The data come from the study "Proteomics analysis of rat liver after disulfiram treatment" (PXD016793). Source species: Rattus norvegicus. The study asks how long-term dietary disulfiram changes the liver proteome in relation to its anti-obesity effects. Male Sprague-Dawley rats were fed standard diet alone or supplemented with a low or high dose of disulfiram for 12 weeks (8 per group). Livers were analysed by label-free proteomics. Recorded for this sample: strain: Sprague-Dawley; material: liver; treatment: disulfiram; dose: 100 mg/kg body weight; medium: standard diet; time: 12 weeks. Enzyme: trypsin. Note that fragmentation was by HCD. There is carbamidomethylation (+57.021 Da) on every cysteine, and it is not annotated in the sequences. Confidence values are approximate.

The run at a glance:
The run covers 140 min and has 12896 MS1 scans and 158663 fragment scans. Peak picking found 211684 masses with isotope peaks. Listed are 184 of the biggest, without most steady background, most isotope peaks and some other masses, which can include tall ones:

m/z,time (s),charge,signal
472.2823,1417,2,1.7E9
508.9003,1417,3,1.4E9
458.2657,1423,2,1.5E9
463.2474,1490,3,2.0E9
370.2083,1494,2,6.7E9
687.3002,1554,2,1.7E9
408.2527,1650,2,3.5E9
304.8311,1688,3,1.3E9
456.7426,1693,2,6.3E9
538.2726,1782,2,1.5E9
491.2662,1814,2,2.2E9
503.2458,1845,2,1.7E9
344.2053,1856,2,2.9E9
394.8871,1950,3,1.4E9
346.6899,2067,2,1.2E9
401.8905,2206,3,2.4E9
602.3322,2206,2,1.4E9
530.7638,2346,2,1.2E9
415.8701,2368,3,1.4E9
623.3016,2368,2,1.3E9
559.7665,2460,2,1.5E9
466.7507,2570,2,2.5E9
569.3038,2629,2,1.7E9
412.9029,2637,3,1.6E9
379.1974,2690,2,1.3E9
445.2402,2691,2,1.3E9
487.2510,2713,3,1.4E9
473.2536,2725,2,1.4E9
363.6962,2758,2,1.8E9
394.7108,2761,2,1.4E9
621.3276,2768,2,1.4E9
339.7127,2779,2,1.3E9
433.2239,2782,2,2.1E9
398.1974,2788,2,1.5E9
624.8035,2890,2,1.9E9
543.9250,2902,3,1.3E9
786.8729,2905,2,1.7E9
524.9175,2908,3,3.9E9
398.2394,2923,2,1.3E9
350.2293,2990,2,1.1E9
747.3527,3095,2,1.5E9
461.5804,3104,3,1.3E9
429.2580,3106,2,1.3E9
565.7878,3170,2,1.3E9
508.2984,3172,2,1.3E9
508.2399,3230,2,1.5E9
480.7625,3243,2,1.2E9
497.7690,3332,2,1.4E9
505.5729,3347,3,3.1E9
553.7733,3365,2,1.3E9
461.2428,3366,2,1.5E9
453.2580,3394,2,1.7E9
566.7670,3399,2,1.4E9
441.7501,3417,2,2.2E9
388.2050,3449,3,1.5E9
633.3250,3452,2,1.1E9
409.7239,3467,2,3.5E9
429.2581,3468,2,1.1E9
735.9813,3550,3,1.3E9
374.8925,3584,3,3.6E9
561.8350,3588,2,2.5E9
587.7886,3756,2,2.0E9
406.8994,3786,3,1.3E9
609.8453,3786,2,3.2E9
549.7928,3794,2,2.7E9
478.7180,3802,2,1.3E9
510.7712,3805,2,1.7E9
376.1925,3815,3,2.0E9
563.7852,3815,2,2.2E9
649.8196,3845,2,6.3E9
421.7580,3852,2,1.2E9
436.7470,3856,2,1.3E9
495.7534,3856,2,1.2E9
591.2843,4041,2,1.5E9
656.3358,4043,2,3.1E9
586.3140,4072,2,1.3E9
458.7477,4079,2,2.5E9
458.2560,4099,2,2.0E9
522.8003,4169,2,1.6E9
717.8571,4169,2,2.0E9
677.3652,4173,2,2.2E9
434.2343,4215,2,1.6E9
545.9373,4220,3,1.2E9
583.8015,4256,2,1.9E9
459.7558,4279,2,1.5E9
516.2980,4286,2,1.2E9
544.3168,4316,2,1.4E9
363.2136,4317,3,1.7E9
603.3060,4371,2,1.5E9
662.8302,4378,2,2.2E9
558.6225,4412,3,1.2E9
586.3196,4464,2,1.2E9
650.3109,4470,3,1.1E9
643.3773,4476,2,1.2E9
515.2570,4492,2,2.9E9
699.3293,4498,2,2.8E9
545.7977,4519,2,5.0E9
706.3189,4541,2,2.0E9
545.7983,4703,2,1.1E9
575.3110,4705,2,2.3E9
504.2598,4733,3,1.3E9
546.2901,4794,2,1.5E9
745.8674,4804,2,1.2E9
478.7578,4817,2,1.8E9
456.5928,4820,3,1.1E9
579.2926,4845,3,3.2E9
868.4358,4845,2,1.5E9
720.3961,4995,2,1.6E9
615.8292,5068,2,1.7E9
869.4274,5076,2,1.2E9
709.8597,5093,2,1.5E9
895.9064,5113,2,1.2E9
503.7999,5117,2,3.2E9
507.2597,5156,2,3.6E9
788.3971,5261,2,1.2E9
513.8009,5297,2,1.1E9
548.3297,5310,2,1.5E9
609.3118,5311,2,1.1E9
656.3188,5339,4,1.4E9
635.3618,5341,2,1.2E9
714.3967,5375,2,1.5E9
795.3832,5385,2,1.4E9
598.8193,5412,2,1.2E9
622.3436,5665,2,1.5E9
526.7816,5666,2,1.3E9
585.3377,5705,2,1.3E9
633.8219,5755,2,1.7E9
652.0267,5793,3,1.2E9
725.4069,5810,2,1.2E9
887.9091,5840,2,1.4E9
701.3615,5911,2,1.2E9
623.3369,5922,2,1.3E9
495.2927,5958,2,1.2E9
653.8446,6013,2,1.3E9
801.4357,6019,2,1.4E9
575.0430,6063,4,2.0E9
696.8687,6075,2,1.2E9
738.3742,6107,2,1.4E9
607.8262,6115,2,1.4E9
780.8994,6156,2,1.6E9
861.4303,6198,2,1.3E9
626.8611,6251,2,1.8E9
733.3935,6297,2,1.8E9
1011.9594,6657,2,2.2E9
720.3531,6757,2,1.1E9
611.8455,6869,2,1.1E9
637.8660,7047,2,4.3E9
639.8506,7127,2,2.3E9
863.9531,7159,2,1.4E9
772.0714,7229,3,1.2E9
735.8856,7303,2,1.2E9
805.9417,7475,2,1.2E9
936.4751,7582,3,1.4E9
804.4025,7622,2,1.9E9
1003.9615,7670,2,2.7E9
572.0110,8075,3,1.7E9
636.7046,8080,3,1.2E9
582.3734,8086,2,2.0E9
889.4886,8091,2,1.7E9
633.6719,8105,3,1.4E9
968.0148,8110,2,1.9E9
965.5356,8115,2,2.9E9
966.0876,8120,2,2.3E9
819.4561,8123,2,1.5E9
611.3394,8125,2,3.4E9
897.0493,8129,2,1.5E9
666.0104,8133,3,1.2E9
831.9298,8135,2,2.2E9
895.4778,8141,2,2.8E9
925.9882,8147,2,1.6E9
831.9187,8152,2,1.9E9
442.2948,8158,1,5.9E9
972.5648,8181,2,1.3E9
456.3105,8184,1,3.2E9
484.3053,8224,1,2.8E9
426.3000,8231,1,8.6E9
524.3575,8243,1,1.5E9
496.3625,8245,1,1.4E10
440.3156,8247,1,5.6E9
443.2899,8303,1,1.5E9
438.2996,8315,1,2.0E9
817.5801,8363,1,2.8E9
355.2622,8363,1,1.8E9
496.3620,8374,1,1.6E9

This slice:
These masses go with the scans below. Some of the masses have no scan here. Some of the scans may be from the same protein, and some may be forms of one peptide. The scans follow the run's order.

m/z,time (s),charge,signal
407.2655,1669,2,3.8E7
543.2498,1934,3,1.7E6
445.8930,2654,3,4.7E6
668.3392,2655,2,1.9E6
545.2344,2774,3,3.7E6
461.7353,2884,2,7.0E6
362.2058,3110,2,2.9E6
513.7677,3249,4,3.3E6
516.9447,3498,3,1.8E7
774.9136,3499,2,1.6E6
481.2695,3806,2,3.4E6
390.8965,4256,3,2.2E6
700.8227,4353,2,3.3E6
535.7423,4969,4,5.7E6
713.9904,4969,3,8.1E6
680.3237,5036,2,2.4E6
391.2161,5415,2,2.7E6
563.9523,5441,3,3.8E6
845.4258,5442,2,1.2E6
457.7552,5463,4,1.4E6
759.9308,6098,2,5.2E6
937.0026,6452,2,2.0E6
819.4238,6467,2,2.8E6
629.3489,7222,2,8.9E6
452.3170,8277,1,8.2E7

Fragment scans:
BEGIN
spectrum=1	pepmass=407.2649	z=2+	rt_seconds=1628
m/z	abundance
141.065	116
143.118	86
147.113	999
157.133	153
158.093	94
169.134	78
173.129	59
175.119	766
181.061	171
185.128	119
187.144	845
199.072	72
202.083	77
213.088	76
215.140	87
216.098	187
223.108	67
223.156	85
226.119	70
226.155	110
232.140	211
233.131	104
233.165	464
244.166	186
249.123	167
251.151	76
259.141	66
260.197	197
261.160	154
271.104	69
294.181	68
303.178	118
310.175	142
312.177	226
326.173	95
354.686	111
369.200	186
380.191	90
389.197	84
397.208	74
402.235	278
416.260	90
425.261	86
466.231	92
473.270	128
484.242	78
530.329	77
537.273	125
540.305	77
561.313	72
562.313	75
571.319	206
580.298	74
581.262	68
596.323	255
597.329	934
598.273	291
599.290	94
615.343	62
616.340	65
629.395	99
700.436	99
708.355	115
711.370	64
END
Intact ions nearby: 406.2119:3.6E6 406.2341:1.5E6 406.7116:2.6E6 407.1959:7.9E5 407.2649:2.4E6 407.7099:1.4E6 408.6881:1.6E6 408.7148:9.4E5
Peak identities: 147.113 y1, 157.133 a2, 185.128 b2, 402.235 y4, 530.329 y5, 629.395 y6, 700.436 y7
Ranking: {"LAVKPGTK": "98%"}
Protein: Poly [ADP-ribose] polymerase 1 (Parp1, P27008)

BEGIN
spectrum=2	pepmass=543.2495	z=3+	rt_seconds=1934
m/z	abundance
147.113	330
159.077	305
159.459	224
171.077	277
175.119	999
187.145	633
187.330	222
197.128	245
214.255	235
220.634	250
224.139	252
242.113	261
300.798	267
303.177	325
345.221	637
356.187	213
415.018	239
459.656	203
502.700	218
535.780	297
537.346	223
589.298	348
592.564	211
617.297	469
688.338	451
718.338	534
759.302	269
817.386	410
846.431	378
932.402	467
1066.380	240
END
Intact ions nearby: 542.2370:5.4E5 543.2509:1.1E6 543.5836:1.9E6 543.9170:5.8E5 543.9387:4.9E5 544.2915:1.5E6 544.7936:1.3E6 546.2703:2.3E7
Peak identities: 159.077 b2, 175.119 y1, 242.113 b3-H2O, 303.177 y2, 617.297 y6, 688.338 y7, 817.386 y8, 932.402 y9
Ranking: {"ASTLDAHDEAGGAEQR": "90%"}
Protein: Serine/threonine-protein phosphatase 4 regulatory subunit 1 (Ppp4r1, Q8VI02)

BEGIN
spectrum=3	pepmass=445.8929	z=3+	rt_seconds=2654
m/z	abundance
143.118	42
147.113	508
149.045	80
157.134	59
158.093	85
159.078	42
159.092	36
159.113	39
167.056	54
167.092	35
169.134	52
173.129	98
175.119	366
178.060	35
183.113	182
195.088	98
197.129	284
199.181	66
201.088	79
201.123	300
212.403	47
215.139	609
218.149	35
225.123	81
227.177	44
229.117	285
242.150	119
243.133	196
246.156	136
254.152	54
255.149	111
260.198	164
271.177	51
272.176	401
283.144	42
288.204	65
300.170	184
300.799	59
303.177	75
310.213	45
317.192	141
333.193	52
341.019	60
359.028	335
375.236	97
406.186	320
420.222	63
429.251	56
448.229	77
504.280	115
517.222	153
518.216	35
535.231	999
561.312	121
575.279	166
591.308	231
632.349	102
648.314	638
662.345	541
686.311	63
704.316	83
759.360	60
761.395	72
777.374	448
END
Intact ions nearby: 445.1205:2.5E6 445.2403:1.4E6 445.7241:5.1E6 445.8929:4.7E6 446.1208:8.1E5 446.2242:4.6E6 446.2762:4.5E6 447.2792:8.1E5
Peak identities: 158.093 y1-NH3, 167.092 a2, 175.119 y1, 195.088 b2, 246.156 y2, 300.170 y3-NH3, 317.192 y3, 448.229 b5, 561.312 b6, 575.279 y5, 632.349 b7, 686.311 y6-H2O, 704.316 y6, 761.395 b8
Ranking: {"GHPVGLAEEEAAR": "99%"}
Protein: Trim14 protein (Trim14, B2RYH2)

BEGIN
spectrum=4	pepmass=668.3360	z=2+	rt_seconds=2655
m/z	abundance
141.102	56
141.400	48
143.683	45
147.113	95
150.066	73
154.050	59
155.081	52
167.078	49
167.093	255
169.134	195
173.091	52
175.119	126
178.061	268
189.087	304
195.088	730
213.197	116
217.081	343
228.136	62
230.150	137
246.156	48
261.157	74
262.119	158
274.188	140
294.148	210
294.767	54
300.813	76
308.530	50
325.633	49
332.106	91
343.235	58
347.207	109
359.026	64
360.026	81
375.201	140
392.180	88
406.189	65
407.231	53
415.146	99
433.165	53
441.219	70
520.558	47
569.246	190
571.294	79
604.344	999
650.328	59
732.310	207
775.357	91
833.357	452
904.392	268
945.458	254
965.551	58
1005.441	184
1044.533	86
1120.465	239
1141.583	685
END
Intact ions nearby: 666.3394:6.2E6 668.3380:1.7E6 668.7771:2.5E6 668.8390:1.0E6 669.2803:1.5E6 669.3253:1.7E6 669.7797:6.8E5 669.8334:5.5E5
Same neutral mass as scan 3, in a different charge state and at about the same time. Shared peaks include scan 3's b2, y1 and y2.
Peak identities: 167.093 a2, 175.119 y1, 195.088 b2, 246.156 y2, 571.294 y11^2+, 775.357 y7, 945.458 y9, 1044.533 y10, 1141.583 y11
Ranking: {"GHPVGLAEEEAAR": "99%"}
Protein: Trim14 protein (Trim14, B2RYH2)
Another precursor seems to contribute: SEDTATYYCAR/2 at m/z 668.78, with 217.081 b2, 332.106 b3, 406.189 y3, 569.246 y4, 732.310 y5, 833.357 y6, 904.392 y7, 1005.441 y8, 1120.465 y9

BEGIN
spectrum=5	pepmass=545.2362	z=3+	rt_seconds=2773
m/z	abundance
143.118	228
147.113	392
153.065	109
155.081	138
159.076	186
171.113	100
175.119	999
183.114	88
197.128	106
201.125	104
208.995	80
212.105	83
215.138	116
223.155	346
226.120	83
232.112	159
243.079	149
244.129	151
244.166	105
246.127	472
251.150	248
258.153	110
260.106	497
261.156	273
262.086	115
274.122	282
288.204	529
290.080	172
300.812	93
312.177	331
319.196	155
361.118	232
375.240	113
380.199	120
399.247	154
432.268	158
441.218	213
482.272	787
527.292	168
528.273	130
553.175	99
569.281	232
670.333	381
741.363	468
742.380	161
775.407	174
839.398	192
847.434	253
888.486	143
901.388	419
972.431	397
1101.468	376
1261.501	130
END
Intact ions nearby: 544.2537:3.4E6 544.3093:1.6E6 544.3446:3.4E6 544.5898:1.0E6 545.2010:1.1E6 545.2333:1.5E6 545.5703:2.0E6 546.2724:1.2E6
Peak identities: 175.119 y1, 212.105 y3-H2O^2+, 232.112 a2, 260.106 b2, 312.177 y2, 361.118 int CEA, 441.218 y3, 569.281 y4, 670.333 y5, 741.363 y6, 901.388 y7, 972.431 y8, 1101.468 y9, 1261.501 y10
Ranking: {"VCLCEACATQEHR": "99%"}
Protein: E3 ubiquitin-protein ligase TRIM47 (Trim47, A6HKU0)

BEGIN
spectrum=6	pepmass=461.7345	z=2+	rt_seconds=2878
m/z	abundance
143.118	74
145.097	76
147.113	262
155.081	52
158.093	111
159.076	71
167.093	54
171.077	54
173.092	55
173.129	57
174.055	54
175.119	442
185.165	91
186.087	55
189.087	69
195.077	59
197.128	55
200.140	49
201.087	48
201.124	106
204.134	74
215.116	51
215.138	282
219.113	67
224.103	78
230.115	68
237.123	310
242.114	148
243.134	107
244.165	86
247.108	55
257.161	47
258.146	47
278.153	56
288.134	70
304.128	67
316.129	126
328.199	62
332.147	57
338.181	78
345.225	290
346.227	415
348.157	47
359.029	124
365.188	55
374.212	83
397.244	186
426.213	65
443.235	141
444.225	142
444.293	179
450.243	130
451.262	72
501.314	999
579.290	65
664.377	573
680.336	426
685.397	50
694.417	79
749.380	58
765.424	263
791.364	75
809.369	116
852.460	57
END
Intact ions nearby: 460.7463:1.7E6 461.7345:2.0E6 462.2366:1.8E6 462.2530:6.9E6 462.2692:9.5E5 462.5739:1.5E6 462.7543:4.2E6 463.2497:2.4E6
Peak identities: 158.093 y1-NH3, 175.119 y1, 215.138 a2, 243.134 b2, 450.243 y3, 579.290 y4, 680.336 y5, 791.364 y6-H2O
Ranking: {"LETEFQR": "98%"}
Protein: Extracellular matrix protein 1 (Ecm1, Q62894)
Another precursor seems to contribute: ASTYGVAVR/2 at m/z 462.25, with 159.076 b2, 345.225 y3, 444.293 y4, 501.314 y5, 664.377 y6, 749.380 b8, 765.424 y7, 852.460 y8

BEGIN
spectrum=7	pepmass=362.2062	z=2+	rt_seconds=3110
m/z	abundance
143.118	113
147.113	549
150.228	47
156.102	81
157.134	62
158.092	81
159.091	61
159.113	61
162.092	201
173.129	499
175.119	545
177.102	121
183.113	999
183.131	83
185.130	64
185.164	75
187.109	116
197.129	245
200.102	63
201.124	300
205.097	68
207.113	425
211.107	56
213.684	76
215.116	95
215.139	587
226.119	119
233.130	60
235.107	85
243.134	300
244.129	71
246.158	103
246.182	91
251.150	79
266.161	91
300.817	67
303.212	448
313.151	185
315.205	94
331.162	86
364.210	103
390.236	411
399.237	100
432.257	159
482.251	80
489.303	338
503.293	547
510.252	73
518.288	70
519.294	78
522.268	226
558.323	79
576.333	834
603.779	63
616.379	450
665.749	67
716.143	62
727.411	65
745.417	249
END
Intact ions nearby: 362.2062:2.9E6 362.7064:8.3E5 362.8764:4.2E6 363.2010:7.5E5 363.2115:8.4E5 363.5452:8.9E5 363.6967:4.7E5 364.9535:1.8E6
Peak identities: 147.113 y1, 187.109 y4-NH3^2+, 207.113 a2, 226.119 int VSG-H2O, 235.107 b2, 244.129 int VSG, 246.182 y2, 331.162 int SVSG, 390.236 y4, 489.303 y5, 558.323 y6-H2O, 576.333 y6
Ranking: {"FSVSGVK": "95%"}
Protein: AHNAK nucleoprotein (Ahnak, A0ABK0LFP9)
Another precursor seems to contribute: EVIEIAEKR/3 at m/z 362.88, with 175.119 y1, 303.212 y2, 432.257 y3, 503.293 y4, 616.379 y5, 745.417 y6

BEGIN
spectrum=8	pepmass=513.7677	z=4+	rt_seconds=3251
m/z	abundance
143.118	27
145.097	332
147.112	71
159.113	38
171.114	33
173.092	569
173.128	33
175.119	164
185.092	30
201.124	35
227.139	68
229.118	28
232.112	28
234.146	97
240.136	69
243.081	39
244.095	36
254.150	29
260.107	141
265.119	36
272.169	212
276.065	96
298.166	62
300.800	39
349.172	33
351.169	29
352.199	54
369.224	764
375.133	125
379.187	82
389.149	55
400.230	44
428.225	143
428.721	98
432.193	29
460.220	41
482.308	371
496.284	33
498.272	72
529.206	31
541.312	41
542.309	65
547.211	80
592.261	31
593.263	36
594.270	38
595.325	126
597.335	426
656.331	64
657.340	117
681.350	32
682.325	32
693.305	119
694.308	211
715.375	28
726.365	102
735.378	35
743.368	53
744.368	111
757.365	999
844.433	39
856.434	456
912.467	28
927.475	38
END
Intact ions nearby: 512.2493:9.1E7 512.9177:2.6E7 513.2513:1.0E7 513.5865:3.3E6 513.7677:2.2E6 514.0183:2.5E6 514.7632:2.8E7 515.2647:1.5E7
Peak identities: 175.119 y1, 185.092 b3^2+, 240.136 b2, 272.169 y2, 298.166 y5^2+, 351.169 b3-H2O, 498.272 y4, 595.325 y5, 656.331 y12-H2O^2+
Ranking: {"[Gln->pyro-Glu]-QKEEKPPTLTGQHPPEPR": "85%", "none of these": "15%"}
Protein: Extracellular matrix protein 1 (Ecm1, Q62894)
Another precursor seems to contribute: TAVCDIPPR/2 at m/z 514.76, with 173.092 b2, 369.224 y3, 432.193 b4, 482.308 y4, 597.335 y5, 757.365 y6, 856.434 y7, 927.475 y8

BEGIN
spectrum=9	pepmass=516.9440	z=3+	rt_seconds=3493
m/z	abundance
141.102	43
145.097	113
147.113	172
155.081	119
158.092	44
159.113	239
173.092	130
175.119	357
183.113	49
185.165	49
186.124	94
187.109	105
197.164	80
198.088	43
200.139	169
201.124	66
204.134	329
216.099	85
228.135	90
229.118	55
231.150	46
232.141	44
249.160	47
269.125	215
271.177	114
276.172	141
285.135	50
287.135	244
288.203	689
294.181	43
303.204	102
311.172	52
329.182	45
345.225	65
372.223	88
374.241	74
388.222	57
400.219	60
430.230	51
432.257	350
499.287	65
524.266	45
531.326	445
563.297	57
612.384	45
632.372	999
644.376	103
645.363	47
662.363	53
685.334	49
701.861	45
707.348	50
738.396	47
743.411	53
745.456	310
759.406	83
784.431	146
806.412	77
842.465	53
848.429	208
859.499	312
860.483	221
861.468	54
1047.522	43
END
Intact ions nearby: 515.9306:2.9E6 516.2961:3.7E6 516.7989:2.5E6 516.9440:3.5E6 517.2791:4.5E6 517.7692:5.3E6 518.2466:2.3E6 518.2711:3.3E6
Peak identities: 147.113 y1, 186.124 y2-H2O, 187.109 y2-NH3, 204.134 y2, 303.204 y3, 374.241 y4, 388.222 b3-NH3, 524.266 b9^2+, 644.376 y7, 701.861 b13^2+, 759.406 y8, 1047.522 b9
Ranking: {"KLYFHTDAAQAVGK": "90%"}
Protein: Cysteine desulfurase (Nfs1, Q99P39)

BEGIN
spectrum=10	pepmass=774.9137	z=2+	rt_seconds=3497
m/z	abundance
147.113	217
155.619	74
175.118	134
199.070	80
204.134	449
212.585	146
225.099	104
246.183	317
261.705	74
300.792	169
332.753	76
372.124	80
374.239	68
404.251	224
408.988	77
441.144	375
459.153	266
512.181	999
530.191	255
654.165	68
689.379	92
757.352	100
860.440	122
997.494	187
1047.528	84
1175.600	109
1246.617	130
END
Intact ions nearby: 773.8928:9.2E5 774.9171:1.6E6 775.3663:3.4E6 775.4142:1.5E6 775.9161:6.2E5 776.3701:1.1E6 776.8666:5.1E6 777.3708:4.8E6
The same neutral mass as scan 9, in a different charge state and at about the same time. The peaks in common include that scan's b9, y1, y2 and y4.
Peak identities: 147.113 y1, 204.134 y2, 374.239 y4, 689.379 b5, 860.440 y9, 997.494 y10, 1047.528 b9, 1175.600 b10, 1246.617 b11
Ranking: {"KLYFHTDAAQAVGK": "99%"}
Protein: Cysteine desulfurase (Nfs1, Q99P39)

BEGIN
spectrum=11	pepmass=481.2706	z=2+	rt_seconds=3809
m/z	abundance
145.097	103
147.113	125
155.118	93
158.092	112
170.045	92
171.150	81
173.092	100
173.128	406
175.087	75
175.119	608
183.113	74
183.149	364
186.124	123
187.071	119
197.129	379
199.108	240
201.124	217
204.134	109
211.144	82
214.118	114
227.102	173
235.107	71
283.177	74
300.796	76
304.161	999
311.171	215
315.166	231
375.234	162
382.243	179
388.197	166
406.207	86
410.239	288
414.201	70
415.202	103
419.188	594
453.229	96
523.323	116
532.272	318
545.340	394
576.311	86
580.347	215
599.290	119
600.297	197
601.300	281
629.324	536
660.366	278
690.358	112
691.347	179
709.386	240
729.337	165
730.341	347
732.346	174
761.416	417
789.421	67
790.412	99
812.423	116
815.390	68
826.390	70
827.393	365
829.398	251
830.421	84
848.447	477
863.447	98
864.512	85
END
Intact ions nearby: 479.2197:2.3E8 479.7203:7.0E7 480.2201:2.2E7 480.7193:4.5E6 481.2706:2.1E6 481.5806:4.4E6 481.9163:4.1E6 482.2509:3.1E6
Peak identities: 158.092 y1-NH3, 173.128 a2, 175.119 y1, 183.113 b2-H2O, 201.124 b2, 375.234 y3, 545.340 y5, 660.366 y6, 761.416 y7, 848.447 y8
Ranking: {"LSTDGLTVR": "99%"}
Protein: Trim14 protein (Trim14, B2RYH2)

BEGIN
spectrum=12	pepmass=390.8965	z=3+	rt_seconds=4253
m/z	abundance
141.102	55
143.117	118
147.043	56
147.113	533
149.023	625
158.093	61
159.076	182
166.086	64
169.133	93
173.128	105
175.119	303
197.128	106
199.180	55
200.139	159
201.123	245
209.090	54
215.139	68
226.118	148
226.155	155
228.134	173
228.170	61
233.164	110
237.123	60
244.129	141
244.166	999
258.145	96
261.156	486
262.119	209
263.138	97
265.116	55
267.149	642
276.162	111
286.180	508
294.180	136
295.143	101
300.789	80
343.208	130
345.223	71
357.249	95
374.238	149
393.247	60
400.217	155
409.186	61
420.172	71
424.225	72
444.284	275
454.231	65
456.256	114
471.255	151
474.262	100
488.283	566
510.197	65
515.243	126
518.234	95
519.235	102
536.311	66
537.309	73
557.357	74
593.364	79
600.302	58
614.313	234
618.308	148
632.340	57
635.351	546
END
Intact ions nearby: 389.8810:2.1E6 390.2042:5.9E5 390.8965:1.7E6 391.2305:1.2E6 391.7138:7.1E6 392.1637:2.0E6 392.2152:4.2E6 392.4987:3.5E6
Peak identities: 147.113 y1, 226.155 y2-H2O, 228.170 b2, 244.166 y2, 357.249 y3, 400.217 b4, 444.284 y4, 536.311 y10^2+, 557.357 y5, 614.313 b6
Ranking: {"VKGDVDLSLPK": "50%", "VKGDVDISLPK": "50%"}
I/L variants: identical fragment masses.
Protein: AHNAK nucleoprotein (Ahnak, A0ABK0LFP9)

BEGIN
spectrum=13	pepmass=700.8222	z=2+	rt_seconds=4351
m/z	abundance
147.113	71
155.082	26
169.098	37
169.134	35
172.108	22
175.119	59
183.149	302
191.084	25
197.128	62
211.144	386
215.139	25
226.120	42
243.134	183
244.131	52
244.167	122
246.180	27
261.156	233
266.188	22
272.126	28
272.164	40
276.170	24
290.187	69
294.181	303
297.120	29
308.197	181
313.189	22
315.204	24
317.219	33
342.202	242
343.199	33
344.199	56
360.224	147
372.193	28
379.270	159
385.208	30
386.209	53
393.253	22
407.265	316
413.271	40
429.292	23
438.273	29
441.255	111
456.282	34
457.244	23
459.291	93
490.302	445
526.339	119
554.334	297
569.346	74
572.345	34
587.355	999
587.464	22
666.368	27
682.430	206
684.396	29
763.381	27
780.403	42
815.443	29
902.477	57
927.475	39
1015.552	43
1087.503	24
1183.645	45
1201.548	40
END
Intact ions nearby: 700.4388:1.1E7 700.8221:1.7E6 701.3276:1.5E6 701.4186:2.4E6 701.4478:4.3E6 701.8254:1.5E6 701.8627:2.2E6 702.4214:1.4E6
Peak identities: 172.108 a2, 175.119 y1, 297.120 b3-NH3, 666.368 y5, 763.381 y6-NH3, 780.403 y6, 927.475 y7, 1087.503 y8, 1201.548 y9
Ranking: {"QANCFNTNYLR": "90%"}
Protein: Extracellular matrix protein 1 (Ecm1, Q62894)

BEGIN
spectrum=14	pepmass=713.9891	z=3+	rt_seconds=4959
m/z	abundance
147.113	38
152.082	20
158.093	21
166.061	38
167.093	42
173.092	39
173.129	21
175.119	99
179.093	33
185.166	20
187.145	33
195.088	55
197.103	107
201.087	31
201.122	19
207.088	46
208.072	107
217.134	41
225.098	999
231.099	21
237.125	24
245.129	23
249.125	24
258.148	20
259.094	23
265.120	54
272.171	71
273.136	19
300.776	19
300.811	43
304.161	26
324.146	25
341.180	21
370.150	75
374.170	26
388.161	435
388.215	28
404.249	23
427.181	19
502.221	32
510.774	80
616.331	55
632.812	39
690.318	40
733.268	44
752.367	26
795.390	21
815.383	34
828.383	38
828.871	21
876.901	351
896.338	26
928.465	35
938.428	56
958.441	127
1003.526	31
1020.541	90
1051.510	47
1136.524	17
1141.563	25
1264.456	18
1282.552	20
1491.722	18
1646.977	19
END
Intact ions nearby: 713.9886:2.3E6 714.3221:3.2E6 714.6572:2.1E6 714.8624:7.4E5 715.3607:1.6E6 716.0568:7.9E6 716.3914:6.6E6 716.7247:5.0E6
Peak identities: 158.093 y1-NH3, 175.119 y1, 197.103 a2, 207.088 b2-H2O, 217.134 int PF-CO, 225.098 b2, 245.129 int PF, 272.171 y2, 370.150 b3-H2O, 374.170 int PFE, 388.161 b3, 510.774 y8^2+, 632.812 y10^2+, 690.318 y11^2+, 733.268 int PFEDED, 828.383 y13^2+, 876.901 y14^2+, 958.441 y15^2+, 1003.526 y8-NH3, 1020.541 y8
Ranking: {"SHYPFEDEDGCVIYRPR": "99%"}
Protein: C3 and PZP-like, alpha-2-macroglobulin domain containing 8 (Mug6, A0A8I6AMC9)

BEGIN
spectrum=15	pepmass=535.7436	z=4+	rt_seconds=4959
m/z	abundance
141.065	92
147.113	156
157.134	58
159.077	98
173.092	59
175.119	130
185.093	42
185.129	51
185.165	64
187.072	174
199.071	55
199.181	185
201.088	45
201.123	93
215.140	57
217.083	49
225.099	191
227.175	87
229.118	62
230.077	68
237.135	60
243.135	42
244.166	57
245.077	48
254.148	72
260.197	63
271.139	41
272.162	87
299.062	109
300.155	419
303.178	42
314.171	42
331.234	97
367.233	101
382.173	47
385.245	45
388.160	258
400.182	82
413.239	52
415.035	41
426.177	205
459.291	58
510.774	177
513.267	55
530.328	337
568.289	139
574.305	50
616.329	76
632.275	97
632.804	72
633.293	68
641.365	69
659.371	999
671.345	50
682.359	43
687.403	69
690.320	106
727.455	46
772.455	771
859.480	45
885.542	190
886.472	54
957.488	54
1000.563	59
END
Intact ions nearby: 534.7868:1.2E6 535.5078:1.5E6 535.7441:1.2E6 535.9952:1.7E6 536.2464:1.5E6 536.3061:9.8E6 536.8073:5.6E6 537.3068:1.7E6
Same neutral mass as scan 14, at another charge and at about the same time. Shared peaks include scan 14's b2, b3, y1, y8^2+, y10^2+ and y11^2+.
Peak identities: 175.119 y1, 225.099 b2, 388.160 b3, 510.774 y8^2+, 568.289 y9^2+, 574.305 y4-NH3, 632.275 b5, 632.804 y10^2+, 687.403 y5-NH3, 690.320 y11^2+
Ranking: {"SHYPFEDEDGCVIYRPR": "99%"}
Protein: C3 and PZP-like, alpha-2-macroglobulin domain containing 8 (Mug6, A0A8I6AMC9)

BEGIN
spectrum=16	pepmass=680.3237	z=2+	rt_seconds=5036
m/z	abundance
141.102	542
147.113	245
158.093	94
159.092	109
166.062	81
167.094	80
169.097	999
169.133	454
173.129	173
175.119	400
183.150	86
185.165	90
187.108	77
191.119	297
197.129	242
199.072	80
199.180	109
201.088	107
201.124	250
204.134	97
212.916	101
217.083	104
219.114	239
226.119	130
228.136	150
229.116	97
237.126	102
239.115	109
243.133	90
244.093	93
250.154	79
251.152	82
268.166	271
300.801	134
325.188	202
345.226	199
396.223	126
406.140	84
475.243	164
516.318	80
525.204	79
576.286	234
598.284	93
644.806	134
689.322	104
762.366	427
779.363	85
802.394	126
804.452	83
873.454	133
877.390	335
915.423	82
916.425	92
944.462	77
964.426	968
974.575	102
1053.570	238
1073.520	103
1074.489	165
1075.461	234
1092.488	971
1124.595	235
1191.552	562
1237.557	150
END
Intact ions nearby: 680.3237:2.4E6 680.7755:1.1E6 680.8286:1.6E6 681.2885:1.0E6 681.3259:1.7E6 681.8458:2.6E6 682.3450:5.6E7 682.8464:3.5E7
Peak identities: 141.102 a2, 158.093 y1-NH3, 159.092 immonium W, 169.097 b2, 169.133 int PV-CO, 175.119 y1, 197.129 int PV, 228.136 int VQ, 250.154 b3-H2O, 268.166 b3, 325.188 int PVQ, 396.223 b4, 475.243 y4, 576.286 y5, 598.284 b6, 644.806 y11^2+, 762.366 y6, 877.390 y7, 964.426 y8, 1074.489 y9-H2O, 1075.461 y9-NH3, 1092.488 y9, 1191.552 y10
Ranking: {"APVQSDWTGGWR": "99%"}
Protein: Trim14 protein (Trim14, B2RYH2)

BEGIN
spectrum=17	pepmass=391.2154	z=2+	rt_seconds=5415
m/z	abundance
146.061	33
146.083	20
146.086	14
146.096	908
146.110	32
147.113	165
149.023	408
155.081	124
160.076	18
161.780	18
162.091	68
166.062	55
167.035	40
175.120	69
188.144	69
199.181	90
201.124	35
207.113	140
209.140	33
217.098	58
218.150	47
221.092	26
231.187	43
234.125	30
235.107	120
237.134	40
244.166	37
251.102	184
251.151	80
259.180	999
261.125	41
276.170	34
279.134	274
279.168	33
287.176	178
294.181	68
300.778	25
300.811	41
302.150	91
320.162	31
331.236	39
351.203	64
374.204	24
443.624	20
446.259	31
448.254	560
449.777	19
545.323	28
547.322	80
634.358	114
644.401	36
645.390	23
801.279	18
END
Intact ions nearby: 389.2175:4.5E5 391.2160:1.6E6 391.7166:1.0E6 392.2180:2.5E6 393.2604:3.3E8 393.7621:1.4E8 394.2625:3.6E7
Peak identities: 147.113 y1, 207.113 a2, 217.098 b2-H2O, 235.107 b2, 276.170 y2-H2O, 294.181 y2, 302.150 int PGF, 351.203 y3, 448.254 y4, 547.322 y5, 634.358 y6
Ranking: {"FSVPGFK": "95%"}
Protein: AHNAK nucleoprotein (Ahnak, A0ABK0LFP9)

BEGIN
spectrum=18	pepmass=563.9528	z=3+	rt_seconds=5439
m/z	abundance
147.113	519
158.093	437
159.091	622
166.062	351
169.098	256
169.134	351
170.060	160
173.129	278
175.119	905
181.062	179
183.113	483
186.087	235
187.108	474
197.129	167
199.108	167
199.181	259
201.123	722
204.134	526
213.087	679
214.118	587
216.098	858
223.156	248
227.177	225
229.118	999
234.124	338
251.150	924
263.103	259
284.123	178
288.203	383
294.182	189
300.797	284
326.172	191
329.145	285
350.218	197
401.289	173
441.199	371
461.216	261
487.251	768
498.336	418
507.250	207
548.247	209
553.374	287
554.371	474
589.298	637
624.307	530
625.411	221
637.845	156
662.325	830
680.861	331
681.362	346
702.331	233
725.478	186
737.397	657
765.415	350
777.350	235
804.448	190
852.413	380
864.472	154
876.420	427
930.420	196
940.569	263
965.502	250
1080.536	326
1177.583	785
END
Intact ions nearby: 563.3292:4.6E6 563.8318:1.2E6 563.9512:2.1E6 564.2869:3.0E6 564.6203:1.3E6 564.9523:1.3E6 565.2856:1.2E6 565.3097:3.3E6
Peak identities: 147.113 y1, 187.108 y2-NH3, 201.123 a2, 204.134 y2, 229.118 b2, 284.123 int APD, 326.172 int PDI, 329.145 int DVN, 441.199 int PDID, 487.251 y5, 589.298 y11^2+, 624.307 y6, 737.397 y7, 852.413 y8, 965.502 y9, 1080.536 y10, 1177.583 y11
Ranking: {"LDVNAPDIDIHGPEGK": "99%"}
Protein: AHNAK nucleoprotein (Ahnak, A0ABK0LFP9)

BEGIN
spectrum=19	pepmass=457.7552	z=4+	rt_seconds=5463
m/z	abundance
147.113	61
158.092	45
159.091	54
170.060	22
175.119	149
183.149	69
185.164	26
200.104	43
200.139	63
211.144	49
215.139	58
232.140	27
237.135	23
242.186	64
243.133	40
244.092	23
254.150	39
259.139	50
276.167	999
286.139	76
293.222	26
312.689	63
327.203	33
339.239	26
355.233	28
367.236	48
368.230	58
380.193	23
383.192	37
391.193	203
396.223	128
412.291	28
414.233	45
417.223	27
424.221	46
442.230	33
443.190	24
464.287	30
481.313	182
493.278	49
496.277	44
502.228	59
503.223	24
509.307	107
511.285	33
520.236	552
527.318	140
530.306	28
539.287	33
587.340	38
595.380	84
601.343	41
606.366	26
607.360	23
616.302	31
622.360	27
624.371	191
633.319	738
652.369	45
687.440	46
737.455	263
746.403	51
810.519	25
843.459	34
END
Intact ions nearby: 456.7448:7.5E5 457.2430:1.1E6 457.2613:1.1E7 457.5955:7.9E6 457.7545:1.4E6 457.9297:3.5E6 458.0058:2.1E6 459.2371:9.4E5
Peak identities: 147.113 y1, 159.091 immonium W, 200.104 b2, 443.190 b4, 587.340 y9^2+
Ranking: {"AQNELVWNIKDELKK": "90%"}
Protein: Poly [ADP-ribose] polymerase 1 (Parp1, P27008)

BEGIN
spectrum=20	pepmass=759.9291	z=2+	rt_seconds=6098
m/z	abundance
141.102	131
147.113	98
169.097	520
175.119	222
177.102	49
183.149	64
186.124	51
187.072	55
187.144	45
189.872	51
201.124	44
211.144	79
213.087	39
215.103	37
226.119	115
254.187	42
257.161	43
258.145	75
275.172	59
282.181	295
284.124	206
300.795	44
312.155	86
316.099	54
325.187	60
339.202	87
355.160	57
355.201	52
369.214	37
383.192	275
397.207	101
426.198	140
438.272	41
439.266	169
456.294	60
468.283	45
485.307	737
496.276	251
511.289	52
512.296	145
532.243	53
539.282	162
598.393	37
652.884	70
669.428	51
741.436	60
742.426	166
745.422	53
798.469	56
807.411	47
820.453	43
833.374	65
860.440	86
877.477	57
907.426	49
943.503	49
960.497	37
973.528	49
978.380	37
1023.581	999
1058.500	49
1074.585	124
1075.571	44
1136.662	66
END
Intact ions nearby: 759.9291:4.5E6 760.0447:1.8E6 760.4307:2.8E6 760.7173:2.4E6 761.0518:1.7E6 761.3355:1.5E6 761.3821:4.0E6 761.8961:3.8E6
Peak identities: 141.102 int PA-CO, 147.113 y1, 169.097 int PA, 183.149 int LP-CO, 211.144 int LP, 213.087 int DP, 215.103 b2, 226.119 int PQ, 257.161 y2-H2O, 258.145 y2-NH3, 275.172 y2, 282.181 int PAL, 284.124 int DPA, 312.155 b3, 339.202 int LPQ, 355.160 int PQE, 383.192 b4, 397.207 int DPAL, 426.198 int PQEA, 468.283 y4-NH3, 485.307 y4, 496.276 b5, 512.296 y9^2+, 539.282 int PQEAI, 598.393 y5, 652.884 y12^2+, 669.428 y6, 798.469 y7, 1023.581 y9, 1136.662 y10
Ranking: {"VDPALPQEAIPLQK": "99%"}
Protein: Extracellular matrix protein 1 (Ecm1, Q62894)

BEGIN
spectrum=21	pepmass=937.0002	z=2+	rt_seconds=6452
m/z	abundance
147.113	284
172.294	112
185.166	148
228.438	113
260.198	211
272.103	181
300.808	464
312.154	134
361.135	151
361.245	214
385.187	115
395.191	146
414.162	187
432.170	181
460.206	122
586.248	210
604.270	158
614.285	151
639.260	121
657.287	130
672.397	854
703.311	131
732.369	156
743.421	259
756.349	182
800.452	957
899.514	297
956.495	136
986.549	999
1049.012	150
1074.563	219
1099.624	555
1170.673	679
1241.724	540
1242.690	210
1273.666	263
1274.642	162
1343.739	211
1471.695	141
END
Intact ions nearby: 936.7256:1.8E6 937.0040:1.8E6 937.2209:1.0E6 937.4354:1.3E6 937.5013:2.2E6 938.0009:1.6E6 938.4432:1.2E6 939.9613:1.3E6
Peak identities: 147.113 y1, 260.198 y2, 312.154 int PDV, 361.135 int SGTD, 361.245 y3, 460.206 b5, 614.285 b7-H2O, 672.397 y6, 743.421 y7, 756.349 b9-H2O, 800.452 y8, 899.514 y9, 986.549 y10, 1099.624 y11, 1170.673 y12, 1241.724 y13
Ranking: {"VSGTDATAALSVGAPDVTLK": "99%"}
Protein: AHNAK nucleoprotein (Ahnak, A0ABK0LFP9)

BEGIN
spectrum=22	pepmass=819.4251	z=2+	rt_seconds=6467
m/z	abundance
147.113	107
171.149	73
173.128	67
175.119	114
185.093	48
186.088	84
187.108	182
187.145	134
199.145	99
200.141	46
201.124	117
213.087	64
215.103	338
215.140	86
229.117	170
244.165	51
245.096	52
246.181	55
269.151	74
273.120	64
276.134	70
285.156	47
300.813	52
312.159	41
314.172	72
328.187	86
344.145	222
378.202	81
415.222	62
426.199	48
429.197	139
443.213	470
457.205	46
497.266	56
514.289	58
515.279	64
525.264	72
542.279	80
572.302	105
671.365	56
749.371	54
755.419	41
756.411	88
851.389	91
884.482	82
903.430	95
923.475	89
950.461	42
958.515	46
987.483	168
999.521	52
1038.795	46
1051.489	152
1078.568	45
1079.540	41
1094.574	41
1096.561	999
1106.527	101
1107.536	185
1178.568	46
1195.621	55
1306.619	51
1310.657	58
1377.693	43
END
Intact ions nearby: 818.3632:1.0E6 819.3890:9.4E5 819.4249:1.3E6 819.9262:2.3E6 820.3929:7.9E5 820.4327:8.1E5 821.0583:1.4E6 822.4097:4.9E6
Peak identities: 147.113 y1, 185.093 int PD-CO, 187.108 a2, 201.124 int DI-CO, 213.087 int PD, 215.103 b2, 229.117 int DI, 246.181 y2, 328.187 b3, 344.145 int DID, 426.199 int PDVN, 443.213 b4, 497.266 y5-H2O, 514.289 a5, 515.279 y5, 525.264 int PDVNV, 542.279 b5, 572.302 y6, 671.365 y7, 884.482 y9, 950.461 b9-NH3, 999.521 y10, 1078.568 y11-H2O, 1079.540 y11-NH3, 1096.561 y11, 1106.527 b11-NH3, 1195.621 y12, 1310.657 y13
Ranking: {"VDIDVPDVNVGGPDVK": "99%"}
Protein: AHNAK nucleoprotein (Ahnak, A0ABK0LFP9)

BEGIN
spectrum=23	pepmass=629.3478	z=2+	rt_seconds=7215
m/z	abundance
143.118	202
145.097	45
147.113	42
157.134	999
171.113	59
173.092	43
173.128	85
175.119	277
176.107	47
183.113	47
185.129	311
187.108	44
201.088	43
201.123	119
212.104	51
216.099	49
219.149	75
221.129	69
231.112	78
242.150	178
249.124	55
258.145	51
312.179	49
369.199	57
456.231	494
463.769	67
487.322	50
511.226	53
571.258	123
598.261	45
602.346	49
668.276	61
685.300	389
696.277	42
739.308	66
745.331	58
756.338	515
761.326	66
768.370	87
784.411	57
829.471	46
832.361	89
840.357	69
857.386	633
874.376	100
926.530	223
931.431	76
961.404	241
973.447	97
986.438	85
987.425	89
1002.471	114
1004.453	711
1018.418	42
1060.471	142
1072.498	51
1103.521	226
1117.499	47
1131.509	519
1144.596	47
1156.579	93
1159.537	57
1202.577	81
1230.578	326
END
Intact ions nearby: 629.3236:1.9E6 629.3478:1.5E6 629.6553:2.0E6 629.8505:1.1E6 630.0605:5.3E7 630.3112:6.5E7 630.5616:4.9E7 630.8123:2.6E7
Peak identities: 147.113 y1, 173.128 a2, 183.113 b2-H2O, 201.123 b2, 463.769 y8^2+, 487.322 y4, 602.346 y5, 829.471 y7, 926.530 y8, 1144.596 y10
Ranking: {"ISMPNIDLNLK": "80%", "ISMPDLNLNLK": "10%"}
More than one peptide fits the precursor and some of the fragments.
Protein: AHNAK nucleoprotein (Ahnak, A0ABK0LFP9), if the peptide is right
Another precursor seems to contribute: ALGISPFHEYAEVVFTANDSGHR/4 at m/z 630.06, with 175.119 y1, 185.129 b2, 242.150 b3, 312.179 y2, 369.199 y3, 456.231 y4, 571.258 y5, 685.300 y6, 756.338 y7, 857.386 y8, 1004.453 y9, 1103.521 y10

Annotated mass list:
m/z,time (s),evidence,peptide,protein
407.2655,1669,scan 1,LAVKPGTK,Parp1
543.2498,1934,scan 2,ASTLDAHDEAGGAEQR,Ppp4r1
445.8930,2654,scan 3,GHPVGLAEEEAAR,Trim14
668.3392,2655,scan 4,GHPVGLAEEEAAR,Trim14
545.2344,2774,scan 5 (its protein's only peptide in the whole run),VCLCEACATQEHR,Trim47 (rests on one peptide)
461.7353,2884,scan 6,LETEFQR,Ecm1
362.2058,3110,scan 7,FSVSGVK,Ahnak
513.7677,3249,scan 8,[Gln->pyro-Glu]-QKEEKPPTLTGQHPPEPR,Ecm1
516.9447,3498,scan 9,KLYFHTDAAQAVGK,Nfs1
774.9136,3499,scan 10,KLYFHTDAAQAVGK,Nfs1
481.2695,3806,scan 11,LSTDGLTVR,Trim14
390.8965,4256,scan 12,VKGDVDLSLPK (I or L uncertain),Ahnak
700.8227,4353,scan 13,QANCFNTNYLR,Ecm1
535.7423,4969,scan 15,SHYPFEDEDGCVIYRPR,Mug6
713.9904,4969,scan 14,SHYPFEDEDGCVIYRPR,Mug6
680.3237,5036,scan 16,APVQSDWTGGWR,Trim14
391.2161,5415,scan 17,FSVPGFK,Ahnak
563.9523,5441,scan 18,LDVNAPDIDIHGPEGK,Ahnak
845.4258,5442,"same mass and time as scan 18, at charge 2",LDVNAPDIDIHGPEGK,Ahnak
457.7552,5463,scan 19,AQNELVWNIKDELKK,Parp1
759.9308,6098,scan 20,VDPALPQEAIPLQK,Ecm1
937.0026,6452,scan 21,VSGTDATAALSVGAPDVTLK,Ahnak
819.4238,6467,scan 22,VDIDVPDVNVGGPDVK,Ahnak
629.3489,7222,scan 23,ISMPNIDLNLK (uncertain),"Ahnak, if the peptide is right"
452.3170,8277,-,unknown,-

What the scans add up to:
- Scans 1 and 19: 2 peptides of Poly [ADP-ribose] polymerase 1 (Parp1, P27008). These scans cover residues 241-255 and 655-662 of its 1014 residues.
- Scans 3, 4, 11 and 16: 3 peptides of Trim14 protein (Trim14, B2RYH2). These scans cover residues 10-21, 53-65 and 280-288 of its 440 residues.
- Scans 6, 8, 13 and 20: 4 peptides of Extracellular matrix protein 1 (Ecm1, Q62894). These scans cover residues 107-120, 149-166, 363-369 and 517-527 of its 562 residues.
- Scans 7, 12, 17, 18, 21 and 22: 6 peptides of AHNAK nucleoprotein (Ahnak, A0ABK0LFP9). These scans cover residues 787-793, 2695-2710, 2917-2923, 4091-4106, 4201-4211 and 5149-5168 of its 5678 residues. Scan 23 may belong here too.